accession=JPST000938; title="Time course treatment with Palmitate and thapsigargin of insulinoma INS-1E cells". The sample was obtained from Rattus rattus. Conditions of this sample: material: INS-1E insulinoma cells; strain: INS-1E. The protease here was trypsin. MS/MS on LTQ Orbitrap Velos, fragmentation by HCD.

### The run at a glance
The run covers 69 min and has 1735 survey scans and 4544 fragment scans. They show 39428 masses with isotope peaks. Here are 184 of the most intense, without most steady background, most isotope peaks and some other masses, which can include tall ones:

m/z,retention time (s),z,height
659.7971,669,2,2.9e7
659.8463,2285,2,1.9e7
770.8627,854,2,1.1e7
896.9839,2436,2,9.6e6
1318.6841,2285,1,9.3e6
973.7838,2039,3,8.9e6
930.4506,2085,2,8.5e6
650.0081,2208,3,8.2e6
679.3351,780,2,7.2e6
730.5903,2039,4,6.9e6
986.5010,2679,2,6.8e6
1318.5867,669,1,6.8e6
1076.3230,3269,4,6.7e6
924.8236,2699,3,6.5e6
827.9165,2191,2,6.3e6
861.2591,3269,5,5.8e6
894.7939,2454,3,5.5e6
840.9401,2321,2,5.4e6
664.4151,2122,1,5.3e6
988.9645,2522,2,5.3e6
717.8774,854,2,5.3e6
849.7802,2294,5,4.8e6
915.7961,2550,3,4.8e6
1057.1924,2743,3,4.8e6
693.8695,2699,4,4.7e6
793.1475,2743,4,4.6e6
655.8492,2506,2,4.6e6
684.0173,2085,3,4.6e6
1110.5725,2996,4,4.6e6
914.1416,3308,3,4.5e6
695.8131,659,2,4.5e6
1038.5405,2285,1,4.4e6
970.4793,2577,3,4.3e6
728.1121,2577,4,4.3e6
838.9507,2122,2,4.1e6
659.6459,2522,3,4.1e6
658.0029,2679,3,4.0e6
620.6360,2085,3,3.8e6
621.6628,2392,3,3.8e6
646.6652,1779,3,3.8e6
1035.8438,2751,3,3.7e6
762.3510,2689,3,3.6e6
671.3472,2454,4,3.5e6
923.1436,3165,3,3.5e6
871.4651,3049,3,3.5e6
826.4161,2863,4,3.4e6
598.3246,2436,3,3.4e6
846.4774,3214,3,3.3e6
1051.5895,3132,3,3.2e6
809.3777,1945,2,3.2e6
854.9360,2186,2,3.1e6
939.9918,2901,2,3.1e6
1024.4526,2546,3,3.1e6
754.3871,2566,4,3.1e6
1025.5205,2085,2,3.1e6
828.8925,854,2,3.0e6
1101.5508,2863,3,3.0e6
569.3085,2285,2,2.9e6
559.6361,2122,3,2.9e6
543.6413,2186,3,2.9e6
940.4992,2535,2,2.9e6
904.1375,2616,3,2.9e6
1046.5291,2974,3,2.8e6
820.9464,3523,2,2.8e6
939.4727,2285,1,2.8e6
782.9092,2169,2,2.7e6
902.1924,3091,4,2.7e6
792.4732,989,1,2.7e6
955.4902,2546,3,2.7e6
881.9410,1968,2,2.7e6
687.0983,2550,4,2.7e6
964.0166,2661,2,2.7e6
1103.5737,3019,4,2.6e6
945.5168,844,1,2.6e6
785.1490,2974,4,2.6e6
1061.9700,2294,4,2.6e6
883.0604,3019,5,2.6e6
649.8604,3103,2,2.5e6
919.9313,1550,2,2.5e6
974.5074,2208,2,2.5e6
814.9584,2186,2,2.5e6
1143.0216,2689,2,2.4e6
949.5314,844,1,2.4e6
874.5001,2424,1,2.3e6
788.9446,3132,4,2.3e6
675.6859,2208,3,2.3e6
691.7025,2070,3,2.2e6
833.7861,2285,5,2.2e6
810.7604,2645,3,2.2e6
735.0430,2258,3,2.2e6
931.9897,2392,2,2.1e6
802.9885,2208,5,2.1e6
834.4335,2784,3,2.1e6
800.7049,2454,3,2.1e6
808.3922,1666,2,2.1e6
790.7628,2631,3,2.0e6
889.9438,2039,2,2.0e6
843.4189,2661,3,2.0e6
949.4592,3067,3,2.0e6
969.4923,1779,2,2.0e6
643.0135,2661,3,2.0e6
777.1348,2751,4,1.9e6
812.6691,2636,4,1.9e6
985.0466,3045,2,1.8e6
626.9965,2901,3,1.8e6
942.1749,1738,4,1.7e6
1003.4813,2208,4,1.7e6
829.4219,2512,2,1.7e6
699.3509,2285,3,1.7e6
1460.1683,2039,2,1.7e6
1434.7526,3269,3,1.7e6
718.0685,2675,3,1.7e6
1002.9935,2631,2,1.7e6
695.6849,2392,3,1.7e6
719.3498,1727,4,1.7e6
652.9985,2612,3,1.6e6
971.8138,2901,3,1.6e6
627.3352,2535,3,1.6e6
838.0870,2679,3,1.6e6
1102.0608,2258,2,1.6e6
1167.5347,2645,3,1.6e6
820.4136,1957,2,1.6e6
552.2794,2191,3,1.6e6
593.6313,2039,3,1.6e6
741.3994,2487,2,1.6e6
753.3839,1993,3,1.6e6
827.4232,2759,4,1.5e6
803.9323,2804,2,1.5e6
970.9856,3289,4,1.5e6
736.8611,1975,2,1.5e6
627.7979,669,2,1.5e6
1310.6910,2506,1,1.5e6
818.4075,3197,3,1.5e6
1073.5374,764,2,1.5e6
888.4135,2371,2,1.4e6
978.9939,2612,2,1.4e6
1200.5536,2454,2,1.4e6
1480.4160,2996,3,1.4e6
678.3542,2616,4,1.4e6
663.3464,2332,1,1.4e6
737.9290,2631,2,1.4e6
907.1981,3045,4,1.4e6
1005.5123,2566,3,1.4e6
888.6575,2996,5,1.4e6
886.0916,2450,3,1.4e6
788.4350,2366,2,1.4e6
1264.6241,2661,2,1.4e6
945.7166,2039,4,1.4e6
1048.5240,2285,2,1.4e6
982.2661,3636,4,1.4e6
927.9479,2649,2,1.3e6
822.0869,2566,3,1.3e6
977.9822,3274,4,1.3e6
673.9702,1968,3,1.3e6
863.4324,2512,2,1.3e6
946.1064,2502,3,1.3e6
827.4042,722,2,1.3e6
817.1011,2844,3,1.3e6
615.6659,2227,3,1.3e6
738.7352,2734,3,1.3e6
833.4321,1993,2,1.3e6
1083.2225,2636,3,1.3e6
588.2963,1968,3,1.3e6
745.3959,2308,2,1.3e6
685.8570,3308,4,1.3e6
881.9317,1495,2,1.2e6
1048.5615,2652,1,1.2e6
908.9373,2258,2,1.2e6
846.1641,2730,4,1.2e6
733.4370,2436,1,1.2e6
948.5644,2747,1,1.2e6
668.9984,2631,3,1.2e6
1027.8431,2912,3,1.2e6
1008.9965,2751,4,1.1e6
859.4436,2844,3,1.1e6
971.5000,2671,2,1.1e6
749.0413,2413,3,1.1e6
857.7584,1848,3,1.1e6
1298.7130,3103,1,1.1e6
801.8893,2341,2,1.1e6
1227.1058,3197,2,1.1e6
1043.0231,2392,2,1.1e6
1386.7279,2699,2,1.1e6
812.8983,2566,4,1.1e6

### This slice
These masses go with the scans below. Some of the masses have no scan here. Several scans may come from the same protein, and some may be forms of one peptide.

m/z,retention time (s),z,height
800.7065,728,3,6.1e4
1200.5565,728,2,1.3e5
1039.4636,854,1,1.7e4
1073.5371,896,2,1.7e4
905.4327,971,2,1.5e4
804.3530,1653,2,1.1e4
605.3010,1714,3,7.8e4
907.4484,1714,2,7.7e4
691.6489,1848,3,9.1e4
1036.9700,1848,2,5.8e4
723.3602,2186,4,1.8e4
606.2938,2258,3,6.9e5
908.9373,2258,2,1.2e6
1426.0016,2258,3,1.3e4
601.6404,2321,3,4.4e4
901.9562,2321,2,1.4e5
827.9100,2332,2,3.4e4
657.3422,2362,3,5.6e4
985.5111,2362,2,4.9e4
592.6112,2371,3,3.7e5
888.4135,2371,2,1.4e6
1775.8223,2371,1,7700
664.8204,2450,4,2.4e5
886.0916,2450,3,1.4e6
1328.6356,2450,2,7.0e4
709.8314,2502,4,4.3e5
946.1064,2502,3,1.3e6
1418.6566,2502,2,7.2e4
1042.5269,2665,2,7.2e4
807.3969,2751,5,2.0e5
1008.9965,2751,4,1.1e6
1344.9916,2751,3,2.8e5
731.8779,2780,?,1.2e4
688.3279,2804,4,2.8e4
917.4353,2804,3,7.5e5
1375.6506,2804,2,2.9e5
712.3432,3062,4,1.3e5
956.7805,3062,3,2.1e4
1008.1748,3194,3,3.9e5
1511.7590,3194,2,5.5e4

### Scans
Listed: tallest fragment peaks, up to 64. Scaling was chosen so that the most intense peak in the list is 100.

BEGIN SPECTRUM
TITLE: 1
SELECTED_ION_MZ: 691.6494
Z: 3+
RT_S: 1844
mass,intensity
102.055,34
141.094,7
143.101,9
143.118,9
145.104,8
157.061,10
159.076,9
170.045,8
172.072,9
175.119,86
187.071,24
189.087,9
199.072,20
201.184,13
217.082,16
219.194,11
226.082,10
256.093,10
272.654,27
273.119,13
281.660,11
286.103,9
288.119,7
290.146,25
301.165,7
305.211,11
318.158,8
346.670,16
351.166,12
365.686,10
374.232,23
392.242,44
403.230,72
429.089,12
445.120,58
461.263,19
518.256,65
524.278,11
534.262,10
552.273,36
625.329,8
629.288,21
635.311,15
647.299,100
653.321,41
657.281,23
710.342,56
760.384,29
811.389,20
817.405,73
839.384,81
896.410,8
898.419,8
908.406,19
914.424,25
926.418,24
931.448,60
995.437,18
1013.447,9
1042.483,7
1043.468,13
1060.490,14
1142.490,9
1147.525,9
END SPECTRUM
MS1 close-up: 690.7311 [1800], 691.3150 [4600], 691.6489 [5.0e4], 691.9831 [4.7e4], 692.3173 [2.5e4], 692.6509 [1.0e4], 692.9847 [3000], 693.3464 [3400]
Putative peptide: [+304.2054]-SC[+57.0215]TGESSENGLEDIDR (confident)
Fragment annotation:
102.06  immonium E
159.08  TG internal
172.07  NG internal
175.12  y1
187.07  GE internal
189.09  ES-CO internal
199.07  ES-H2O internal
217.08  ES internal
273.12  y2-NH3
288.12  TGE internal
290.15  y2
305.21  whole tag
392.24  b1
403.23  y3
518.26  y4
524.28  a2
534.26  b2-H2O
552.27  b2
625.33  a3
629.29  y5-H2O
635.31  b3-H2O
647.30  y5
653.32  b3
710.34  b4
760.38  y6
811.39  a5
817.41  y7
839.38  b5
898.42  a6
908.41  b6-H2O
914.42  y8-NH3
926.42  b6
931.45  y8
995.44  b7-H2O
1013.45  b7
1042.48  y9-H2O
1043.47  y9-NH3
1060.49  y9
1142.49  b8
1147.53  y10

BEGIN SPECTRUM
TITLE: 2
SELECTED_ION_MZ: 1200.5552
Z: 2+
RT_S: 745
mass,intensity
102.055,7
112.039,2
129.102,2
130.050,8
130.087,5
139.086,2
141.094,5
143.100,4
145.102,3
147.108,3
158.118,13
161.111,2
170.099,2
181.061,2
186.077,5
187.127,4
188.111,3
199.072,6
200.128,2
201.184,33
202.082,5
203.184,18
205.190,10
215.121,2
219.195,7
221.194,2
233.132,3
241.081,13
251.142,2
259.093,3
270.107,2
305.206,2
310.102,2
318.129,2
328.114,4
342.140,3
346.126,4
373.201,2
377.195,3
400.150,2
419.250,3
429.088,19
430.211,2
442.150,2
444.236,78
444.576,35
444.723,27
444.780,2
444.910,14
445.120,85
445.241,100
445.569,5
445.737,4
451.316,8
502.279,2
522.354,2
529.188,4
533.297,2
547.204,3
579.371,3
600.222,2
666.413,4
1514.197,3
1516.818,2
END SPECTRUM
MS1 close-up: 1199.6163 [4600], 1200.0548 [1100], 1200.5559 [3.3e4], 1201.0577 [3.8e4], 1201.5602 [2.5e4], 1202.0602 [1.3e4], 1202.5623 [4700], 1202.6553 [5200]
Putative peptide: [+42.0106]-SESNSAEGSDRSEEQVSGAK[+304.2054] (fairly confident)
Fragment annotation:
102.06  a1
130.05  b1
241.08  b2-H2O
259.09  b2
318.13  a3
328.11  b3-H2O
346.13  b3
442.15  b4-H2O
451.32  y1
522.35  y2
529.19  b5-H2O
547.20  b5
579.37  y3
600.22  b6-H2O
666.41  y4

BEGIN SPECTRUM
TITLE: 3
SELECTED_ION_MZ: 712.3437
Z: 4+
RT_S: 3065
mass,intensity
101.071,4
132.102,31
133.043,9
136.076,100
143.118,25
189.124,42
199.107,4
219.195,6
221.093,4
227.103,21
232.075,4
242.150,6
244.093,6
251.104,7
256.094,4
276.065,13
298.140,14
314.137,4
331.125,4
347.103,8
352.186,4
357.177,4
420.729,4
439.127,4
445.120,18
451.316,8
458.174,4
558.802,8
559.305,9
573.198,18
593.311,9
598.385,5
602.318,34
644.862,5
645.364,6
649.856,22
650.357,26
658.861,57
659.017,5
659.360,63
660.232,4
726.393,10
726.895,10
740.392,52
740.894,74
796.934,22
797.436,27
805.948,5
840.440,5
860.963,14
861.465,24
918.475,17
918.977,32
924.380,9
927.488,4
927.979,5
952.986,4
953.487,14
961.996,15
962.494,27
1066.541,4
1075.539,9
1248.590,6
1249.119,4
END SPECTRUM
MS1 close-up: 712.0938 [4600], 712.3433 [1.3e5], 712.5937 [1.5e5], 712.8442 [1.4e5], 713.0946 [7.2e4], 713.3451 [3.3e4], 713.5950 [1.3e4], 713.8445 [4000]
Putative peptide: [+304.2054]-TYRDYLSLYLQDSPEAC[+57.0215]DYGL (confident)
Fragment annotation:
101.07  immonium Q
132.10  y1
133.04  immonium C(cam)
136.08  immonium Y
189.12  y2
199.11  PE-CO internal
221.09  YG internal
227.10  PE internal
232.08  AC[+57.0215] internal
242.15  LQ internal
244.09  QD internal
276.07  C[+57.0215]D internal
298.14  PEA internal
314.14  SPE internal
331.13  QDS internal
347.10  AC[+57.0215]D internal
352.19  y3
357.18  LQD internal
420.73  b4(2+)
439.13  C[+57.0215]DY internal
458.17  PEAC[+57.0215] internal
558.80  b6(2+)
559.31  b6(2+) iso1
573.20  PEAC[+57.0215]D internal
593.31  b7-H2O(2+)
602.32  b7(2+)
649.86  b8-H2O(2+)
650.36  b8-H2O(2+) iso1
658.86  b8(2+)
659.36  b8(2+) iso1
740.39  b9(2+)
740.89  b9(2+) iso1
796.93  b10(2+)
797.44  b10(2+) iso1
860.96  b11(2+)
861.47  b11(2+) iso1
918.48  b12(2+)
918.98  b12(2+) iso1
924.38  y8
952.99  b13-H2O(2+)
953.49  b13-NH3(2+)
962.00  b13(2+)
962.49  b13(2+) iso1

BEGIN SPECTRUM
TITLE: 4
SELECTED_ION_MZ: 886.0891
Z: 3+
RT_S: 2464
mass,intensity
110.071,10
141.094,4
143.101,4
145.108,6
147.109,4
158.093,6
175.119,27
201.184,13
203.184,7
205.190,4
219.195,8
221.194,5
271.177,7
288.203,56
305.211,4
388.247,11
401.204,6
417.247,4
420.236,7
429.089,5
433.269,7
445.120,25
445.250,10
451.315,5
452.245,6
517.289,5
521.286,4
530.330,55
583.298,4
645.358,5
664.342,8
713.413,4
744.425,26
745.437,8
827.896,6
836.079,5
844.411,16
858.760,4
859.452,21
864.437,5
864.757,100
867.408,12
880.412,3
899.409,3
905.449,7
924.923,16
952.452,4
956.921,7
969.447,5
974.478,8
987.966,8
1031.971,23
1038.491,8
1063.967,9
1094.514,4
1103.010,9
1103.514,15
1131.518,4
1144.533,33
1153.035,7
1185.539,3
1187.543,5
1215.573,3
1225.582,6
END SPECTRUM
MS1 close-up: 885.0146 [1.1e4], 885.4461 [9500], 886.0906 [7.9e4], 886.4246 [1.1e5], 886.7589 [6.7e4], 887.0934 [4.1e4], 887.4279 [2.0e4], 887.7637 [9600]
Putative peptide: [+304.2054]-M[+15.9949]ETASELGREEEDDVDLELR (confident)
Fragment annotation:
158.09  y1-NH3
175.12  y1
271.18  y2-NH3
288.20  y2
305.21  whole tag
401.20  ASEL internal
417.25  y3
452.25  b1
517.29  b2-CH4SO
530.33  y4
645.36  y5
744.43  y6
745.44  y6 iso1
844.41  y14(2+)
859.45  y7
864.76  p-CH4SO(3+)
880.41  p-NH3(3+)
899.41  b13(2+)
905.45  b6-CH4SO
952.45  y16(2+)
956.92  b14(2+)
969.45  b6
974.48  y8
987.97  y17(2+)
1038.49  y18(2+)
1063.97  b16(2+)
1103.01  y19(2+)
1103.51  y9

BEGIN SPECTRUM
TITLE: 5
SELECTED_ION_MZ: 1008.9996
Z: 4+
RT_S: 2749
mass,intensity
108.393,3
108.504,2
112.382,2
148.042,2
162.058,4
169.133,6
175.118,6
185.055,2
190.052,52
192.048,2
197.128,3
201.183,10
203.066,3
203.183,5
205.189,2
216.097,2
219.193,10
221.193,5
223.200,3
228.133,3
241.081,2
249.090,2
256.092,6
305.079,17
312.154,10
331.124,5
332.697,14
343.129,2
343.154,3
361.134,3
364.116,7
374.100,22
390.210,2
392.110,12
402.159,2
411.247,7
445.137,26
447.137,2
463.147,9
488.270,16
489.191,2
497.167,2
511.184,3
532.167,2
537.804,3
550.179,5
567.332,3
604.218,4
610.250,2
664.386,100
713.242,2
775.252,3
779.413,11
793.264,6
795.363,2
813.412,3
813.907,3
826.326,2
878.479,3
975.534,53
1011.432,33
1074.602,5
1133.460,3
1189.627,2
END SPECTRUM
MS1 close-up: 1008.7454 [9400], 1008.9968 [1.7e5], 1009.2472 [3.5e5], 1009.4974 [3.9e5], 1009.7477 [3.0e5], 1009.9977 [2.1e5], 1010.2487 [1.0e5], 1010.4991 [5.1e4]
Putative peptide: [+42.0106]-M[+15.9949]DSASQDINLNSPNK[+304.2054]GVLSDFM[+15.9949]TDVPVDPGVVHR (fairly confident)
Fragment annotation:
162.06  a1
169.13  VP-CO internal
175.12  y1
185.06  DS-H2O internal
190.05  b1
197.13  VP internal
203.07  DS internal
216.10  SQ internal
228.13  IN internal
241.08  b2-CH4SO
249.09  M[+15.9949]T internal
305.08  b2
312.15  DVP internal
331.12  SQD internal
332.70  y6(2+)
343.15  DIN internal
361.13  DSAS internal
364.12  a3
374.10  b3-H2O
390.21  y7(2+)
392.11  b3
402.16  ASQD internal
411.25  y3
445.14  b4-H2O
463.15  b4
488.27  y9(2+)
497.17  SDFM[+15.9949] internal
511.18  DFM[+15.9949]T internal
532.17  b5-H2O
537.80  y10(2+)
550.18  b5
567.33  y5
664.39  y6
775.25  b7-H2O
779.41  y7
793.26  b7
878.48  y8
975.53  y9
1074.60  y10
1189.63  y11

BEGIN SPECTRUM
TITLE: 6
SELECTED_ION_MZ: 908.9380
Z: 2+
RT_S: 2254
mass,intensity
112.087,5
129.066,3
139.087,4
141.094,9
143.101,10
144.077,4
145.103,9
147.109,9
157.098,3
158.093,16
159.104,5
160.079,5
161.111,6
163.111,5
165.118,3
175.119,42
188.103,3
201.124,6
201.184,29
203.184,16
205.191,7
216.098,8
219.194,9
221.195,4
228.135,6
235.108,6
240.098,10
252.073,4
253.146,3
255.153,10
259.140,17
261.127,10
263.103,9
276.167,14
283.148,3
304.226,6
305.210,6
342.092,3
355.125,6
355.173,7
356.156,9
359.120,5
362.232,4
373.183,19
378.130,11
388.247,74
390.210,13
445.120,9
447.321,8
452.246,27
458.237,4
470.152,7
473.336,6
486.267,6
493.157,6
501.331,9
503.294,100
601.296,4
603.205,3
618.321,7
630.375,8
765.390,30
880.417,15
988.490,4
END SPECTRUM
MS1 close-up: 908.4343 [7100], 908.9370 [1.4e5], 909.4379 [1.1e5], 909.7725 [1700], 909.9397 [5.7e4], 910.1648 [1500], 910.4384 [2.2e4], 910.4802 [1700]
Putative peptide: [+304.2054]-M[+15.9949]IEQDDFDINTR (confident)
Fragment annotation:
112.09  immonium R-NH3
158.09  y1-NH3
175.12  y1
188.10  NT-CO internal
216.10  NT internal
228.14  IN internal
235.11  DF-CO internal
259.14  y2-NH3
263.10  DF internal
276.17  y2
305.21  whole tag
359.12  QDD internal
373.18  y3-NH3
378.13  DDF internal
390.21  y3
452.25  b1
486.27  y4-NH3
493.16  DDFD internal
501.33  b2-CH4SO
503.29  y4
601.30  y5-NH3
618.32  y5
630.38  b3-CH4SO
765.39  y6
880.42  y7
988.49  b6-CH4SO

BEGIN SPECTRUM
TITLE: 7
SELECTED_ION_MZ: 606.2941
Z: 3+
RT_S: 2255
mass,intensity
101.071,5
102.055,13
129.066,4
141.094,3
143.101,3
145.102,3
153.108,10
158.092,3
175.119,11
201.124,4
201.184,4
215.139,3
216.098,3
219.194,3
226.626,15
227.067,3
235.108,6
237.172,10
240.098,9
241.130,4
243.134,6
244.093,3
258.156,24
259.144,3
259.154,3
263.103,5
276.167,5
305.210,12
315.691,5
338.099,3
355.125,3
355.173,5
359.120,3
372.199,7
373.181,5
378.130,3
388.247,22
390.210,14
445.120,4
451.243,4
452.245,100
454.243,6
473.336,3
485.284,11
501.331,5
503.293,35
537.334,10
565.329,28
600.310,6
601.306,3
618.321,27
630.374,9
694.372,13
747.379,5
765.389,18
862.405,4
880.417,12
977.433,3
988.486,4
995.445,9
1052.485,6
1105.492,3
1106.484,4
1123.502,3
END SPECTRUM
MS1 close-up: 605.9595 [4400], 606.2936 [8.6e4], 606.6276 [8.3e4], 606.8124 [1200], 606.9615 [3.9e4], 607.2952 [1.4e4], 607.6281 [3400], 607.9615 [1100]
Same neutral mass as scan 6, in a different charge state and at about the same time. Shared peaks include scan 6's b1, y1, y2, y3, y4, y5, y6 and y7.
Putative peptide: [+304.2054]-M[+15.9949]IEQDDFDINTR (confident)
Fragment annotation:
101.07  immonium Q
102.06  immonium E
158.09  y1-NH3
175.12  y1
215.14  IE-CO internal
216.10  NT internal
235.11  DF-CO internal
243.13  IE internal
244.09  QD internal
258.16  y2-H2O
263.10  DF internal
276.17  y2
305.21  whole tag
359.12  QDD internal
372.20  y3-H2O
373.18  y3-NH3
378.13  DDF internal
390.21  y3
452.25  b1
485.28  y4-H2O
501.33  b2-CH4SO
503.29  y4
537.33  a2
565.33  b2
618.32  y5
630.37  b3-CH4SO
694.37  b3
747.38  y6-H2O
765.39  y6
862.41  y7-H2O
880.42  y7
977.43  y8-H2O
988.49  b6-CH4SO
995.45  y8
1052.49  b6
1105.49  y9-H2O
1106.48  y9-NH3
1123.50  y9

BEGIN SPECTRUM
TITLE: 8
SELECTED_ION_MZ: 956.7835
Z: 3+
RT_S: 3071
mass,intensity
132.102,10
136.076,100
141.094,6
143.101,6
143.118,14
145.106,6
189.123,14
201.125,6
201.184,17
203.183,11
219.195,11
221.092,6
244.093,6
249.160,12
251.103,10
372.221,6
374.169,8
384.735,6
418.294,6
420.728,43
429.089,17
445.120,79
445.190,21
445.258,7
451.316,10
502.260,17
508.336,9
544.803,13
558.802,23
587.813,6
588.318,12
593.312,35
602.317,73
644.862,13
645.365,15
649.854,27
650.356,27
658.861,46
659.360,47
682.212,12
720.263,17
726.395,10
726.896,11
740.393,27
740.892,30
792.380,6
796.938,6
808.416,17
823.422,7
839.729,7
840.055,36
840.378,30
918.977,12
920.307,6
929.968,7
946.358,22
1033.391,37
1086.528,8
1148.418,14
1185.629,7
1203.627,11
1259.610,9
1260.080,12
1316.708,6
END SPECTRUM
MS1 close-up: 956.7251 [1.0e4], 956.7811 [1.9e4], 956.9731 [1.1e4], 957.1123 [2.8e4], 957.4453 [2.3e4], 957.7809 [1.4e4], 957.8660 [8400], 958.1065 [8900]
Against scan 3, this peptide measures about 21.98 Da heavier. The peaks in common include that scan's b4(2+), b6(2+), b7(2+), b8(2+), b9(2+), b10(2+), y1 and y2. Moved by the same mass: that scan's y8 to 946.36.
Putative peptide: [+304.2054]-TYRDYLSLYLQDSPEAC[+57.0215]DYGL with a sodium ion in place of a proton (+21.982 Da) (unlocalised) (fairly confident)
Fragment annotation:
132.10  y1
136.08  immonium Y
189.12  y2
201.13  LS internal
221.09  YG internal
244.09  QD internal
420.73  b4(2+)
502.26  b5(2+)
558.80  b6(2+)
593.31  b7-H2O(2+)
602.32  b7(2+)
649.85  b8-H2O(2+)
650.36  b8-H2O(2+) iso1
658.86  b8(2+)
659.36  b8(2+) iso1
720.26  y6
740.39  b9(2+)
740.89  b9(2+) iso1
796.94  b10(2+)
823.42  b4-NH3
946.36  y8
1033.39  y9
1148.42  y10
1185.63  b7-H2O
1203.63  b7
1316.71  b8

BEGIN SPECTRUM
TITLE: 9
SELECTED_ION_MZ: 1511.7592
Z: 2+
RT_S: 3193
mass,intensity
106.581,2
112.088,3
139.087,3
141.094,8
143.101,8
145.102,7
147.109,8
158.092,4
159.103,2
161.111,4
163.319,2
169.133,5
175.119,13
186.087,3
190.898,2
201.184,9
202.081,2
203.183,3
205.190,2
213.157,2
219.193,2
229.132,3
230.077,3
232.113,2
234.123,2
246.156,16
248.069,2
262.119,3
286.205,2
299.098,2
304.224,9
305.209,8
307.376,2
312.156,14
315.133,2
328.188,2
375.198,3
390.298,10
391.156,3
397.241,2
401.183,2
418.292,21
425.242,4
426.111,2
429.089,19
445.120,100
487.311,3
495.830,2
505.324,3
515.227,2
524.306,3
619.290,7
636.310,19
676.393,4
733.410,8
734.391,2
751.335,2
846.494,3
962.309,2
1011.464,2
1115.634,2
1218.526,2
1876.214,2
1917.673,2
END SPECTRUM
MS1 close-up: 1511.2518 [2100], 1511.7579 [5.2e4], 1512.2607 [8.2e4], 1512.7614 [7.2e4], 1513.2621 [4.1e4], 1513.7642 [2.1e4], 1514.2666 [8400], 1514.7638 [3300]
Putative peptide: [+304.2054]-ISNGGLEEGQPVDLVLSC[+57.0215]VDNFEAR (tentative); else [+304.2054]-LSNGGLEEGQPVDLVLSC[+57.0215]VDNFEAR (tentative)
Fragment annotation (best match):
112.09  immonium R-NH3
158.09  y1-NH3
175.12  y1
229.13  y2-NH3
246.16  y2
305.21  whole tag
312.16  PVD internal
315.13  EGQ internal
328.19  VDL internal
375.20  y3
390.30  a1
391.16  NFE internal
418.29  b1
425.24  PVDL internal
487.31  b2-H2O
505.32  b2
524.31  PVDLV internal
619.29  y5-NH3
636.31  y5
676.39  b4
733.41  b5
751.34  y6
846.49  b6

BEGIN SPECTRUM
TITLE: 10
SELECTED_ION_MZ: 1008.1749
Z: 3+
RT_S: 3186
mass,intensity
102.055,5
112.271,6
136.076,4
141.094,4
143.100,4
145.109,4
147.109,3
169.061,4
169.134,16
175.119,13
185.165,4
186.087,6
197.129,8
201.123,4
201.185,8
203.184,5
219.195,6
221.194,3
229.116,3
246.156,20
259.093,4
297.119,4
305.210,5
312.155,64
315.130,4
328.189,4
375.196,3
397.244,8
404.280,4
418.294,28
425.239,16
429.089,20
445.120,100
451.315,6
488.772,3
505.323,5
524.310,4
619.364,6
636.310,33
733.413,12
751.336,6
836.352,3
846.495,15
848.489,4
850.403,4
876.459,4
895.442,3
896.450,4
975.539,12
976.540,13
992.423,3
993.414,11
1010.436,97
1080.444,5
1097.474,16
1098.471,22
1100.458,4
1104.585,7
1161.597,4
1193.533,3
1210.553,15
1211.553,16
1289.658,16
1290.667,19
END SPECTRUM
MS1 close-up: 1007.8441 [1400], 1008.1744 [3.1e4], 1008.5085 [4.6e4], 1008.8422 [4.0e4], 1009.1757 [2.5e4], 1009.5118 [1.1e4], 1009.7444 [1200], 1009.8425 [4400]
Putative peptide: [+304.2054]-ISNGGLEEGQPVDLVLSC[+57.0215]VDNFEAR (tentative); else [+304.2054]-LSNGGLEEGQPVDLVLSC[+57.0215]VDNFEAR (tentative)
Fragment annotation (best match):
102.06  immonium E
169.13  PV-CO internal
175.12  y1
186.09  GQ internal
197.13  PV internal
201.12  LS internal
229.12  DL internal
246.16  y2
259.09  EE internal
297.12  EGQ-H2O internal
305.21  whole tag
312.16  PVD internal
315.13  EGQ internal
328.19  VDL internal
375.20  y3
418.29  b1
425.24  PVDL internal
505.32  b2
524.31  PVDLV internal
619.36  b3
636.31  y5
733.41  b5
751.34  y6
846.50  b6
850.40  y7
975.54  b7
976.54  b7 iso1
992.42  y8-H2O
993.41  y8-NH3
1010.44  y8
1080.44  y9-NH3
1097.47  y9
1104.59  b8
1161.60  b9
1193.53  y10-NH3
1210.55  y10
1211.55  y10 iso1
1289.66  b10
1290.67  b10 iso1

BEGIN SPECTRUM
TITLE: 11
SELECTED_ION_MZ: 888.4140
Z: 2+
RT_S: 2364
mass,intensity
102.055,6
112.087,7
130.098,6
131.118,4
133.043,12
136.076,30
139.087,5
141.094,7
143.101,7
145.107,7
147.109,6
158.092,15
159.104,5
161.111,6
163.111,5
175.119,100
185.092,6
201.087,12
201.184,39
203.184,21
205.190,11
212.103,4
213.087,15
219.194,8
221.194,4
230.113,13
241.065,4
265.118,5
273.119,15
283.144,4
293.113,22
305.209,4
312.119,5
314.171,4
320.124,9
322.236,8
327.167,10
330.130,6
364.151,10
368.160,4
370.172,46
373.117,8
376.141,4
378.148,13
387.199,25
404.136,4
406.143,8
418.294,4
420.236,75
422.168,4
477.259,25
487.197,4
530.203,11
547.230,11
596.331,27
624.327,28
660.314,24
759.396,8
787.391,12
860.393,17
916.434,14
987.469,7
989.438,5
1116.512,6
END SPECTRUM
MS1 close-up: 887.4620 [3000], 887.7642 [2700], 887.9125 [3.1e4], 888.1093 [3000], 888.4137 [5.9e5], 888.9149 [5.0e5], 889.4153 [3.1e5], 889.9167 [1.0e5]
Putative peptide: [+304.2054]-DGFYEAELC[+57.0215]PDR (confident)
Fragment annotation:
102.06  immonium E
112.09  immonium R-NH3
133.04  immonium C(cam)
136.08  immonium Y
158.09  y1-NH3
175.12  y1
185.09  PD-CO internal
201.09  EA internal
213.09  PD internal
265.12  YE-CO internal
273.12  y2-NH3
293.11  YE internal
305.21  whole tag
312.12  EAE-H2O internal
314.17  AEL internal
330.13  EAE internal
364.15  YEA internal
368.16  GFY internal
370.17  y3-NH3
373.12  C[+57.0215]PD internal
387.20  y3
420.24  b1
477.26  b2
530.20  y4-NH3
547.23  y4
596.33  a3
624.33  b3
660.31  y5
759.40  a4
787.39  b4
860.39  y7
916.43  b5
987.47  b6
989.44  y8
1116.51  b7

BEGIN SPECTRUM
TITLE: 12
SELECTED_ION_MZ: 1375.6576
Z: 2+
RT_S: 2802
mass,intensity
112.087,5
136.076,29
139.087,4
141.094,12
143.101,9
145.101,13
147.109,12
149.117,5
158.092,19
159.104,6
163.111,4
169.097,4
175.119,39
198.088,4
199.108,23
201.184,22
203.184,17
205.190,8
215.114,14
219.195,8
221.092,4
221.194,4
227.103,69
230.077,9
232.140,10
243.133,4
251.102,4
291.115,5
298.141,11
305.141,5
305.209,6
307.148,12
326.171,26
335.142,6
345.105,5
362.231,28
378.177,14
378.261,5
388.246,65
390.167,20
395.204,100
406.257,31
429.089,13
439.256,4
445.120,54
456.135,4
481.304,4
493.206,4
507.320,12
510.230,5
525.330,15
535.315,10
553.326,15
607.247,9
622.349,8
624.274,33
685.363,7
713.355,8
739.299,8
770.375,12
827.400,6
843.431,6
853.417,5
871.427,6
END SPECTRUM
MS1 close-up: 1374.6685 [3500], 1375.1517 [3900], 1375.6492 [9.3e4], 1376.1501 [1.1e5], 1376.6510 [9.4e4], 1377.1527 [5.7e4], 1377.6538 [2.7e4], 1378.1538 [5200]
Putative peptide: [+304.2054]-TFC[+57.0215]GTPEYLAPEVLEDNDYGR (fairly confident)
Fragment annotation:
112.09  immonium R-NH3
136.08  immonium Y
158.09  y1-NH3
169.10  AP internal
175.12  y1
199.11  TP internal
215.11  y2-NH3
221.09  YG internal
227.10  PE internal
230.08  DN internal
232.14  y2
243.13  LE internal
298.14  APE internal
305.21  whole tag
326.17  PEV internal
345.11  DND internal
378.18  y3-NH3
378.26  a1
390.17  PEY internal
395.20  y3
406.26  b1
439.26  PEVL internal
493.21  y4-NH3
510.23  y4
525.33  a2
535.32  b2-H2O
553.33  b2
607.25  y5-NH3
624.27  y5
685.36  a3
713.36  b3
739.30  y6
770.38  b4
827.40  y14(2+)
843.43  a5
853.42  b5-H2O
871.43  b5

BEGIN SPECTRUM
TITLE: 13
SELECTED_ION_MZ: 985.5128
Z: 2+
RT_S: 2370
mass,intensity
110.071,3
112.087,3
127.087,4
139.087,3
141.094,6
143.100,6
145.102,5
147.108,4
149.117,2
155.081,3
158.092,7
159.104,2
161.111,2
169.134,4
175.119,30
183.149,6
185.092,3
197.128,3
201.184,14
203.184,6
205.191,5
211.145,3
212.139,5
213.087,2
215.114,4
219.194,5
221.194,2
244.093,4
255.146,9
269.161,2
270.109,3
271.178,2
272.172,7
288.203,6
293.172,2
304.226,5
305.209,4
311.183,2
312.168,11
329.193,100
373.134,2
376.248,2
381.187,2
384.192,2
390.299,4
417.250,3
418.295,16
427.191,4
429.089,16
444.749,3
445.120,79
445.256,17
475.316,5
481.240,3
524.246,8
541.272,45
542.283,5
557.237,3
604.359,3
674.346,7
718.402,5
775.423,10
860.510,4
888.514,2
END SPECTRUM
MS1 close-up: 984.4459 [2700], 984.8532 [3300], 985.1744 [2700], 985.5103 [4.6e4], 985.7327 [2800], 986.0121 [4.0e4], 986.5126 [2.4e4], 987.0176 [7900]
Putative peptide: [+304.2054]-LGENGLPISEDPDGPR (confident)
Fragment annotation:
112.09  immonium R-NH3
127.09  GP-CO internal
155.08  GP internal
158.09  y1-NH3
175.12  y1
183.15  LP-CO internal
185.09  DP-CO internal
211.15  LP internal
213.09  DP internal
244.09  EN internal
255.15  y2-NH3
270.11  PDG internal
272.17  y2
305.21  whole tag
311.18  y3-H2O
312.17  y3-NH3
329.19  y3
390.30  a1
418.30  b1
427.19  y4-NH3
475.32  b2
524.25  y5-NH3
541.27  y5
542.28  y5 iso1
604.36  b3
718.40  b4
775.42  b5
860.51  a6
888.51  b6

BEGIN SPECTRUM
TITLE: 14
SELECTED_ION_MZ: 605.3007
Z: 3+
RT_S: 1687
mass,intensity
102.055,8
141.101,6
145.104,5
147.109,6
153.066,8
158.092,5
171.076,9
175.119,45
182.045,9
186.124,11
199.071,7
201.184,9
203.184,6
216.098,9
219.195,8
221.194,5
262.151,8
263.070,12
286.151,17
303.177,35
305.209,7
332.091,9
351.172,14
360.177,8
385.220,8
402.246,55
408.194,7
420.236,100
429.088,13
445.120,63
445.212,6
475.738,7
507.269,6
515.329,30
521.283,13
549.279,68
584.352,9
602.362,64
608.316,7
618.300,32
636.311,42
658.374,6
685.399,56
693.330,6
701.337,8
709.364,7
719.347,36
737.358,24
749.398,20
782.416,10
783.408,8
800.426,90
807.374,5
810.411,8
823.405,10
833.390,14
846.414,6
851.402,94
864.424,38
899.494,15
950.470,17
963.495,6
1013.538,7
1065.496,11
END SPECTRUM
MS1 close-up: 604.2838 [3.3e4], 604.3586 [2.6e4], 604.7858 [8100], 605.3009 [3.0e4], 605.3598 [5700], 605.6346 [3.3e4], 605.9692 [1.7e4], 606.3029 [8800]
Putative peptide: [+304.2054]-DESTNVDM[+15.9949]SLVQR (confident)
Fragment annotation:
102.06  immonium E
158.09  y1-NH3
175.12  y1
216.10  TN internal
263.07  DM[+15.9949] internal
286.15  y2-NH3
303.18  y2
305.21  whole tag
385.22  y3-NH3
402.25  y3
420.24  b1
515.33  y4
521.28  a2
549.28  b2
584.35  y5-H2O
602.36  y5
608.32  a3
618.30  b3-H2O
636.31  b3
685.40  y6-CH4SO
709.36  a4
719.35  b4-H2O
737.36  b4
749.40  y6
800.43  y7-CH4SO
823.41  a5
833.39  b5-H2O
846.41  y7-H2O
851.40  b5
864.42  y7
899.49  y8-CH4SO
950.47  b6
963.50  y8
1013.54  y9-CH4SO
1065.50  b7

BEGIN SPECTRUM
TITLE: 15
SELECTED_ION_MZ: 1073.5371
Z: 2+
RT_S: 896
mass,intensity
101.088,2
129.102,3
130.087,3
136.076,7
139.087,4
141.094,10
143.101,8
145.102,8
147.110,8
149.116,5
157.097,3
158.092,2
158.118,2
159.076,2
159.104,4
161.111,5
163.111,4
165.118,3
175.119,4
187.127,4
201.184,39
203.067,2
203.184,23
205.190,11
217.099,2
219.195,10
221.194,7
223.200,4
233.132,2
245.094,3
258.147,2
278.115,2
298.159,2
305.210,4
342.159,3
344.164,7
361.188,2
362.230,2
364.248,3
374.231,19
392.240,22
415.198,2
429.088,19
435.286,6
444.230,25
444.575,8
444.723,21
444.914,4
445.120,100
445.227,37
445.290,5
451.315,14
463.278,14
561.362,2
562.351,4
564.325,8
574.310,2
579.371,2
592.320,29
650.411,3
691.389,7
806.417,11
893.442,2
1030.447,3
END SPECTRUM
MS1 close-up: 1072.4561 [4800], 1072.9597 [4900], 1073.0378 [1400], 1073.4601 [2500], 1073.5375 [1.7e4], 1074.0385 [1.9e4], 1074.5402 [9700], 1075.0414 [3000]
Putative peptide: [+304.2054]-SAEVDSDDTGGSAAQK[+304.2054] (confident)
Fragment annotation:
305.21  whole tag
364.25  a1
392.24  b1
435.29  a2
451.32  y1
463.28  b2
561.36  y2-H2O
562.35  y2-NH3
564.33  a3
574.31  b3-H2O
579.37  y2
592.32  b3
650.41  y3
691.39  b4
806.42  b5
893.44  b6

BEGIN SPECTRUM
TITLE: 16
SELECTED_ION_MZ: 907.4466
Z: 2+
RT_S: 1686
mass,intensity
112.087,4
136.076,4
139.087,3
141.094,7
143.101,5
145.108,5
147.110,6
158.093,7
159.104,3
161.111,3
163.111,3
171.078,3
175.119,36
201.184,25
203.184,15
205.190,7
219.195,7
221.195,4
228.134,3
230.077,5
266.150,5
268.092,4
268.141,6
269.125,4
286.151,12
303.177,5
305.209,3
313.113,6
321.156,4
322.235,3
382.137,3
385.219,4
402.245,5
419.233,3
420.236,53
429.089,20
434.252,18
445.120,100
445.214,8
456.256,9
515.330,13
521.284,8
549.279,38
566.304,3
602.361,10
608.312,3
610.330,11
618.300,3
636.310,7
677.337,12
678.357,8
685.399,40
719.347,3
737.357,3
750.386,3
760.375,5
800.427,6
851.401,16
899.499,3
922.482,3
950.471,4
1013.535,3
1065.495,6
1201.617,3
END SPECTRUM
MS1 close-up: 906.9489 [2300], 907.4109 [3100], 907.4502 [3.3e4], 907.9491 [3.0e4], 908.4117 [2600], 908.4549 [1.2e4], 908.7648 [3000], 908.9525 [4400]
The same neutral mass as scan 14, in a different charge state and at about the same time. Shared peaks include scan 14's b5, b6, b7, y1, y2, y3, y4 and y5.
Putative peptide: [+304.2054]-DESTNVDM[+15.9949]SLVQR (confident)
Fragment annotation:
112.09  immonium R-NH3
158.09  y1-NH3
175.12  y1
286.15  y2-NH3
303.18  y2
305.21  whole tag
385.22  y3-NH3
402.25  y3
420.24  b1
515.33  y4
521.28  a2
549.28  b2
602.36  y5
608.31  a3
618.30  b3-H2O
636.31  b3
685.40  y6-CH4SO
719.35  b4-H2O
737.36  b4
800.43  y7-CH4SO
851.40  b5
899.50  y8-CH4SO
922.48  a6
950.47  b6
1013.54  y9-CH4SO
1065.50  b7
1201.62  y11-CH4SO

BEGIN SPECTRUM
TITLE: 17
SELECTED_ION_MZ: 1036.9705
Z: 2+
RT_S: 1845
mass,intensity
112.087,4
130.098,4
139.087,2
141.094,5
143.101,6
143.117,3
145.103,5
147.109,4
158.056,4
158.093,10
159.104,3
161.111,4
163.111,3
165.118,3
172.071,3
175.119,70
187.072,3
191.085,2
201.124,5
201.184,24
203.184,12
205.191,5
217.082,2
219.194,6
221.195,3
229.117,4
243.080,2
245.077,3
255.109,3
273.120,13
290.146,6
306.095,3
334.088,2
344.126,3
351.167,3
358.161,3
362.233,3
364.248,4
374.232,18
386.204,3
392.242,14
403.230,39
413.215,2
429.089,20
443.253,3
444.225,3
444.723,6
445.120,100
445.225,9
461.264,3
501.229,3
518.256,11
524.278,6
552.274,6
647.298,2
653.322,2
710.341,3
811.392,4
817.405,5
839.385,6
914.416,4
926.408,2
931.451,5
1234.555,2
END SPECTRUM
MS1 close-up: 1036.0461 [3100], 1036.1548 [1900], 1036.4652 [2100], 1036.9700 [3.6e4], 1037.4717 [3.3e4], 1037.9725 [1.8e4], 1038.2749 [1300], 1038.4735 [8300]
The same neutral mass as scan 1, at another charge and at about the same time. The peaks in common include that scan's b6, y1, y2, y3, y4, y5, y7 and y8.
Putative peptide: [+304.2054]-SC[+57.0215]TGESSENGLEDIDR (confident)
Fragment annotation:
112.09  immonium R-NH3
158.09  y1-NH3
172.07  NG internal
175.12  y1
187.07  GE internal
201.12  DI-CO internal
217.08  ES internal
229.12  DI internal
245.08  ED internal
273.12  y2-NH3
290.15  y2
358.16  LED internal
364.25  a1
386.20  y3-NH3
392.24  b1
403.23  y3
501.23  y4-NH3
518.26  y4
524.28  a2
552.27  b2
647.30  y5
653.32  b3
710.34  b4
811.39  a5
817.41  y7
839.39  b5
914.42  y8-NH3
926.41  b6
931.45  y8
1234.56  y11

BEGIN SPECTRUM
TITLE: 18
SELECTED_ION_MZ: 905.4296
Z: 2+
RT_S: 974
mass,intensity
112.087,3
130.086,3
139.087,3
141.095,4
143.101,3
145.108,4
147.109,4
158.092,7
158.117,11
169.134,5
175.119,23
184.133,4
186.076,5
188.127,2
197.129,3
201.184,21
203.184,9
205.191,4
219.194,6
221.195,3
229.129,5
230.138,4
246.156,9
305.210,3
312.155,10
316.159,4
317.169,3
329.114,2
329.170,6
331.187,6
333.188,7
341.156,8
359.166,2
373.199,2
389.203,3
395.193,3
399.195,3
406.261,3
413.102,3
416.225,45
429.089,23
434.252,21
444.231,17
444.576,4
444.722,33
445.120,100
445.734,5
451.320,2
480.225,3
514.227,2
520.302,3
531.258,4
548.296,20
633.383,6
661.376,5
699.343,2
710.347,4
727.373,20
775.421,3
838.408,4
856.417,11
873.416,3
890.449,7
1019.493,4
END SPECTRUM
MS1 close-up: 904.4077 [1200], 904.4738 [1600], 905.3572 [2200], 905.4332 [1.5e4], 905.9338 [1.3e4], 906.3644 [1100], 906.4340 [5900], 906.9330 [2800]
Putative peptide: [+304.2054]-ENINDEPVDM[+15.9949]SAR (confident)
Fragment annotation:
112.09  immonium R-NH3
158.09  y1-NH3
175.12  y1
229.13  y2-NH3
246.16  y2
305.21  whole tag
312.16  PVD internal
316.16  y3-NH3
333.19  y3
406.26  a1
416.23  y4-CH4SO
434.25  b1
480.23  y4
520.30  a2
531.26  y5-CH4SO
548.30  b2
633.38  a3
661.38  b3
727.37  y7-CH4SO
775.42  b4
856.42  y8-CH4SO
873.42  b5-NH3
890.45  b5
1019.49  b6

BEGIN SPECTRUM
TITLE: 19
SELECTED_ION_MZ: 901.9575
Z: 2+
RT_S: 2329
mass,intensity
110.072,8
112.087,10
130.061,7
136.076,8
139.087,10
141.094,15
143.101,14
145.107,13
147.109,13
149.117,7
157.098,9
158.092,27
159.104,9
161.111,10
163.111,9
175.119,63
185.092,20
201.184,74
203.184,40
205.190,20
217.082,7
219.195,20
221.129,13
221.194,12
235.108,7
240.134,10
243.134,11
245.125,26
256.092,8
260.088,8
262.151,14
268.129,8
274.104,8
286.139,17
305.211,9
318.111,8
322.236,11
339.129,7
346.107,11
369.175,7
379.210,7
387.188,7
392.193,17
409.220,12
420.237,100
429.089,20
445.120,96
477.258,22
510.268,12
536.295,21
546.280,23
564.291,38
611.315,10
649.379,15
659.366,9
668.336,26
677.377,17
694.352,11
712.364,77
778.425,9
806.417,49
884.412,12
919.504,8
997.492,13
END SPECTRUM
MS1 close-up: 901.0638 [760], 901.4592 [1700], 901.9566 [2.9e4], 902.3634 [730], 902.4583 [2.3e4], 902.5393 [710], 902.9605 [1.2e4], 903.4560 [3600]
Putative peptide: [+304.2054]-DGSLEIGDTTTFSR (confident)
Fragment annotation:
112.09  immonium R-NH3
158.09  y1-NH3
175.12  y1
217.08  DT internal
235.11  FS internal
243.13  LE internal
245.13  y2-NH3
256.09  GDT-H2O internal
262.15  y2
274.10  GDT internal
286.14  IGD internal
305.21  whole tag
387.19  GSLE internal
392.19  y3-NH3
409.22  y3
420.24  b1
477.26  b2
510.27  y4
536.30  a3
546.28  b3-H2O
564.29  b3
611.32  y5
649.38  a4
659.37  b4-H2O
677.38  b4
694.35  y6-H2O
712.36  y6
778.43  a5
806.42  b5
884.41  y8
919.50  b6
997.49  y9

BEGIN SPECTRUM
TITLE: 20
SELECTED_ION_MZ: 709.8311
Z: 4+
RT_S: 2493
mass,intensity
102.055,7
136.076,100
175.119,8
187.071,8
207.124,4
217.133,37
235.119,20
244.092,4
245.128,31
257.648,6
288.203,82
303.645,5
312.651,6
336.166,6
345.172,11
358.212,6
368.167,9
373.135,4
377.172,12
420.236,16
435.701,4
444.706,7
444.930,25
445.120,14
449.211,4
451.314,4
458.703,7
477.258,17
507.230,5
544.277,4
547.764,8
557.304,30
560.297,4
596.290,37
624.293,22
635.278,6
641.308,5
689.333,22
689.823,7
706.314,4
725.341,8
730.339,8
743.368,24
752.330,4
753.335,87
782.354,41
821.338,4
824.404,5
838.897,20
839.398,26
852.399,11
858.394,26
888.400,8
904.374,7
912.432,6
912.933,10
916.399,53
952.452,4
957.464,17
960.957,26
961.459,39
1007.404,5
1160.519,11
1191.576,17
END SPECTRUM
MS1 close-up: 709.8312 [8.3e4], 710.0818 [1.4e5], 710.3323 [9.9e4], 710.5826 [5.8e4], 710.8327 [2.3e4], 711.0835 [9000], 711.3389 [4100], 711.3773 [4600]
Putative peptide: [+304.2054]-DGM[+15.9949]EYPFIGEGEPHVDGEPGDLR (confident)
Fragment annotation:
102.06  immonium E
136.08  immonium Y
175.12  y1
187.07  GE internal
207.12  PH-CO internal
217.13  PF-CO internal
235.12  PH internal
244.09  GEG internal
245.13  PF internal
288.20  y2
358.21  PFI internal
373.14  GEGE internal
420.24  b1
449.21  PHVD internal
477.26  b2
544.28  PFIGE internal
547.76  y10(2+)
557.30  y5
560.30  b3-CH4SO
596.29  y11(2+)
624.29  b3
635.28  PHVDGE internal
689.33  b4-CH4SO
725.34  a4
743.37  y7
753.34  b4
782.35  y15(2+)
838.90  y16(2+)
839.40  y16(2+) iso1
852.40  b5-CH4SO
858.39  y8
888.40  a5
912.43  y17(2+)
912.93  y17(2+) iso1
916.40  b5
952.45  y18-NH3(2+)
957.46  y9
960.96  y18(2+)
961.46  y18(2+) iso1
1160.52  b7
1191.58  y11

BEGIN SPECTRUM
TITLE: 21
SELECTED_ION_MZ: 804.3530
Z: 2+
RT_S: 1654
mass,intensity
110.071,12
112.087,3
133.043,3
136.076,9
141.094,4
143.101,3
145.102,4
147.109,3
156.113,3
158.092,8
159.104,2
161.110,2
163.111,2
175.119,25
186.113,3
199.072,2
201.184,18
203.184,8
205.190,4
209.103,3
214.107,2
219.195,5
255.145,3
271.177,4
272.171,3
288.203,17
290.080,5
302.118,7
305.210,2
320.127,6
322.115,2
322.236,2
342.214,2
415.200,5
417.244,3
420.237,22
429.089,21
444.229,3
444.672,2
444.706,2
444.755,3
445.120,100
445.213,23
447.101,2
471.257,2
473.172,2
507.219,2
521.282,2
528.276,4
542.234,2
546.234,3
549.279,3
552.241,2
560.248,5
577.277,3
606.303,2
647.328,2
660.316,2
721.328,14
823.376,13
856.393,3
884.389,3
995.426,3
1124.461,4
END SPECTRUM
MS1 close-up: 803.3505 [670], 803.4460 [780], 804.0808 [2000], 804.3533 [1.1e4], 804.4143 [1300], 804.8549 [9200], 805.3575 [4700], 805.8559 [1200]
Putative peptide: [+304.2054]-DEGDYM[+15.9949]C[+57.0215]ELR (confident)
Fragment annotation:
112.09  immonium R-NH3
133.04  immonium C(cam)
136.08  immonium Y
158.09  y1-NH3
175.12  y1
271.18  y2-NH3
288.20  y2
305.21  whole tag
417.24  y3
420.24  b1
521.28  a2
549.28  b2
560.25  y4-NH3
577.28  y4
606.30  b3
660.32  y5-CH4SO
721.33  b4
823.38  y6-CH4SO
856.39  a5
884.39  b5
995.43  y8-CH4SO
1124.46  y9-CH4SO

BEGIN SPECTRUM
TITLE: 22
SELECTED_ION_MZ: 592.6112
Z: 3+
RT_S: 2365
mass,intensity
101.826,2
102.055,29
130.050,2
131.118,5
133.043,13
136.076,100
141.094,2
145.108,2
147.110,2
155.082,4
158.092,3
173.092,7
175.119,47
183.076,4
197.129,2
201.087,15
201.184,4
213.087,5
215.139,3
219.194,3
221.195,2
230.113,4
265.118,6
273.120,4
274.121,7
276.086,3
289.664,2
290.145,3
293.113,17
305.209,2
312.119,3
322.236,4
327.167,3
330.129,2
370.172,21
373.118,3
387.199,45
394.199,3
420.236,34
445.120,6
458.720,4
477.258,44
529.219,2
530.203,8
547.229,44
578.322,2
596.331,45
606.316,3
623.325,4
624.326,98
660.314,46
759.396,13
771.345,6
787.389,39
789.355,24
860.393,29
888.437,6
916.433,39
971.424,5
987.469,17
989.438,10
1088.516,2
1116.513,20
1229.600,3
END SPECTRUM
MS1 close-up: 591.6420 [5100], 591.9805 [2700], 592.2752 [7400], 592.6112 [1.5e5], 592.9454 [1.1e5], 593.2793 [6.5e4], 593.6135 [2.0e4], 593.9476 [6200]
Same neutral mass as scan 11, in a different charge state and at about the same time. The peaks in common include that scan's b6, b7, y1, y3, y4, y5, y7 and y8.
Putative peptide: [+304.2054]-DGFYEAELC[+57.0215]PDR (confident)
Fragment annotation:
102.06  immonium E
133.04  immonium C(cam)
136.08  immonium Y
158.09  y1-NH3
173.09  EA-CO internal
175.12  y1
183.08  EA-H2O internal
201.09  EA internal
213.09  PD internal
265.12  YE-CO internal
273.12  y2-NH3
274.12  y4(2+)
290.15  y2
293.11  YE internal
305.21  whole tag
312.12  EAE-H2O internal
330.13  EAE internal
370.17  y3-NH3
373.12  C[+57.0215]PD internal
387.20  y3
420.24  b1
477.26  b2
529.22  y4-H2O
530.20  y4-NH3
547.23  y4
596.33  a3
606.32  b3-H2O
624.33  b3
660.31  y5
759.40  a4
771.35  y6-H2O
787.39  b4
789.36  y6
860.39  y7
888.44  a5
916.43  b5
971.42  y8-H2O
987.47  b6
989.44  y8
1088.52  a7
1116.51  b7
1229.60  b8

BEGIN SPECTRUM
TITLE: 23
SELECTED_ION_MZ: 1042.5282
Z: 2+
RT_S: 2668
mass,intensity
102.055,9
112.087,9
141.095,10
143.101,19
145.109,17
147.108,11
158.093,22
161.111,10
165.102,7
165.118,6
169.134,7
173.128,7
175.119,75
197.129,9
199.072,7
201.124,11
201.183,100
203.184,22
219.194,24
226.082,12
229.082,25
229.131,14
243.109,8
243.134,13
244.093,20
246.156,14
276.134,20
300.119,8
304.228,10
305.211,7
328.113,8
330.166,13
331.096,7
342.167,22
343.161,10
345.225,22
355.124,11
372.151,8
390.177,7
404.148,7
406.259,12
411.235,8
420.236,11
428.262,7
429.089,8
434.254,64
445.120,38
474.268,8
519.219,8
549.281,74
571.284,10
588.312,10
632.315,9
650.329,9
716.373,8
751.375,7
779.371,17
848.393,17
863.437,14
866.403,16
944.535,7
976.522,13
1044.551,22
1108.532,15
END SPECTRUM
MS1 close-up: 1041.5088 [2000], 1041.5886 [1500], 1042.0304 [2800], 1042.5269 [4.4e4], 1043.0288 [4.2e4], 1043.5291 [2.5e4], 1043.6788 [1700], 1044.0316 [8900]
Putative peptide: [+304.2054]-EDTESLEIFQNEVAR (confident)
Fragment annotation:
102.06  immonium E
112.09  immonium R-NH3
158.09  y1-NH3
173.13  SL-CO internal
175.12  y1
201.12  SL internal
226.08  NE-H2O internal
229.13  y2-NH3
243.11  QN internal
243.13  LE internal
244.09  NE internal
246.16  y2
276.13  FQ internal
305.21  whole tag
330.17  ESL internal
343.16  NEV internal
345.23  y3
372.15  QNE internal
390.18  FQN internal
406.26  a1
434.25  b1
474.27  y4
519.22  FQNE internal
549.28  b2
571.28  y5-NH3
588.31  y5
632.32  b3-H2O
650.33  b3
716.37  y6
751.38  a4
779.37  b4
848.39  b5-H2O
863.44  y7
866.40  b5
976.52  y8
1108.53  b7

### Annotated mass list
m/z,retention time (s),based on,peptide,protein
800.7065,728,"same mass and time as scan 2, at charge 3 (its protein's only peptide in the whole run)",[+42.0106]-SESNSAEGSDRSEEQVSGAK[+304.2054],Hacl1 (rests on one peptide)
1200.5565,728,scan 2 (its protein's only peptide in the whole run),[+42.0106]-SESNSAEGSDRSEEQVSGAK[+304.2054],Hacl1 (rests on one peptide)
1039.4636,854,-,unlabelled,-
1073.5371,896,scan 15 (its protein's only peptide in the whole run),[+304.2054]-SAEVDSDDTGGSAAQK[+304.2054],Kif5b (rests on one peptide)
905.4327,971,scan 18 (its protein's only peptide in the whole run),[+304.2054]-ENINDEPVDM[+15.9949]SAR,Gatad2b (rests on one peptide)
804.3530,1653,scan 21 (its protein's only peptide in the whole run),[+304.2054]-DEGDYM[+15.9949]C[+57.0215]ELR,Thy1 (rests on one peptide)
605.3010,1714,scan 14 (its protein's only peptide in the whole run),[+304.2054]-DESTNVDM[+15.9949]SLVQR,Anxa11 (rests on one peptide)
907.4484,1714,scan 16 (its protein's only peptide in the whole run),[+304.2054]-DESTNVDM[+15.9949]SLVQR,Anxa11 (rests on one peptide)
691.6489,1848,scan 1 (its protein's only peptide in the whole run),[+304.2054]-SC[+57.0215]TGESSENGLEDIDR,Tcf25 (rests on one peptide)
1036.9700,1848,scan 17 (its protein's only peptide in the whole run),[+304.2054]-SC[+57.0215]TGESSENGLEDIDR,Tcf25 (rests on one peptide)
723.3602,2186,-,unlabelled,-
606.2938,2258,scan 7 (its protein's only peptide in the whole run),[+304.2054]-M[+15.9949]IEQDDFDINTR,Gne (rests on one peptide)
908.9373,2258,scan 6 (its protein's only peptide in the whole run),[+304.2054]-M[+15.9949]IEQDDFDINTR,Gne (rests on one peptide)
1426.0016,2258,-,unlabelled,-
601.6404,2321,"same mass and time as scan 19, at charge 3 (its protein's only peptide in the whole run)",[+304.2054]-DGSLEIGDTTTFSR,Uba7 (rests on one peptide)
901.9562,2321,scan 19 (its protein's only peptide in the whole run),[+304.2054]-DGSLEIGDTTTFSR,Uba7 (rests on one peptide)
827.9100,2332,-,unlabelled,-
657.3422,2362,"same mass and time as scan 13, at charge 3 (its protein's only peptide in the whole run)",[+304.2054]-LGENGLPISEDPDGPR,Patz1 (rests on one peptide)
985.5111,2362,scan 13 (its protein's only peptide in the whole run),[+304.2054]-LGENGLPISEDPDGPR,Patz1 (rests on one peptide)
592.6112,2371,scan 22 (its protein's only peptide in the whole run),[+304.2054]-DGFYEAELC[+57.0215]PDR,Rela (rests on one peptide)
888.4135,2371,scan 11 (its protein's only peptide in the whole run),[+304.2054]-DGFYEAELC[+57.0215]PDR,Rela (rests on one peptide)
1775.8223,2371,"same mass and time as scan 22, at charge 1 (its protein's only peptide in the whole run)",[+304.2054]-DGFYEAELC[+57.0215]PDR,Rela (rests on one peptide)
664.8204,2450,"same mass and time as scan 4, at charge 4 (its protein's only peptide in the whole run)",[+304.2054]-M[+15.9949]ETASELGREEEDDVDLELR,Xab2 (rests on one peptide)
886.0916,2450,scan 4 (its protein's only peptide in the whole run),[+304.2054]-M[+15.9949]ETASELGREEEDDVDLELR,Xab2 (rests on one peptide)
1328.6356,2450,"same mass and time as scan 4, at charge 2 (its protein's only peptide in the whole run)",[+304.2054]-M[+15.9949]ETASELGREEEDDVDLELR,Xab2 (rests on one peptide)
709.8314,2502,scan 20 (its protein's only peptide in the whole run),[+304.2054]-DGM[+15.9949]EYPFIGEGEPHVDGEPGDLR,Dnajb11 (rests on one peptide)
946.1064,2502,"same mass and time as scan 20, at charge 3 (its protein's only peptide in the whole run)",[+304.2054]-DGM[+15.9949]EYPFIGEGEPHVDGEPGDLR,Dnajb11 (rests on one peptide)
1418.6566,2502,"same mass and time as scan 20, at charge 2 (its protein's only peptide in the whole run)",[+304.2054]-DGM[+15.9949]EYPFIGEGEPHVDGEPGDLR,Dnajb11 (rests on one peptide)
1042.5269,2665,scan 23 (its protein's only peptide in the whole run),[+304.2054]-EDTESLEIFQNEVAR,Erp44 (rests on one peptide)
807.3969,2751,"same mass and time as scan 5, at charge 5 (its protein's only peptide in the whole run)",[+42.0106]-M[+15.9949]DSASQDINLNSPNK[+304.2054]GVLSDFM[+15.9949]TDVPVDPGVVHR,Tpd52l2 (rests on one peptide)
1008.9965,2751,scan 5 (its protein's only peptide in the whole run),[+42.0106]-M[+15.9949]DSASQDINLNSPNK[+304.2054]GVLSDFM[+15.9949]TDVPVDPGVVHR,Tpd52l2 (rests on one peptide)
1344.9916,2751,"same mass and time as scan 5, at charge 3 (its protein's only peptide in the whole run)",[+42.0106]-M[+15.9949]DSASQDINLNSPNK[+304.2054]GVLSDFM[+15.9949]TDVPVDPGVVHR,Tpd52l2 (rests on one peptide)
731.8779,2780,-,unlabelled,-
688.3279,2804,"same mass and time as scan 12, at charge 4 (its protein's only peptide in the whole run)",[+304.2054]-TFC[+57.0215]GTPEYLAPEVLEDNDYGR,Akt2 (or a close relative) (rests on one peptide)
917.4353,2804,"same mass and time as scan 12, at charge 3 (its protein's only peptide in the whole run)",[+304.2054]-TFC[+57.0215]GTPEYLAPEVLEDNDYGR,Akt2 (or a close relative) (rests on one peptide)
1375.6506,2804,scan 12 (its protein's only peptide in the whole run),[+304.2054]-TFC[+57.0215]GTPEYLAPEVLEDNDYGR,Akt2 (or a close relative) (rests on one peptide)
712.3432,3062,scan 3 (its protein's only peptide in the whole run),[+304.2054]-TYRDYLSLYLQDSPEAC[+57.0215]DYGL,Gsto1 (rests on one peptide)
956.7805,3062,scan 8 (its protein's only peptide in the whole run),[+304.2054]-TYRDYLSLYLQDSPEAC[+57.0215]DYGL with a sodium ion in place of a proton (+21.982 Da); the site is not settled,Gsto1 (rests on one peptide)
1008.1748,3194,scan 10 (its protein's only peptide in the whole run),[+304.2054]-ISNGGLEEGQPVDLVLSC[+57.0215]VDNFEAR (I or L uncertain),Uba5 (rests on one peptide)
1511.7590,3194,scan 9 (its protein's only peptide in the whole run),[+304.2054]-ISNGGLEEGQPVDLVLSC[+57.0215]VDNFEAR (I or L uncertain),Uba5 (rests on one peptide)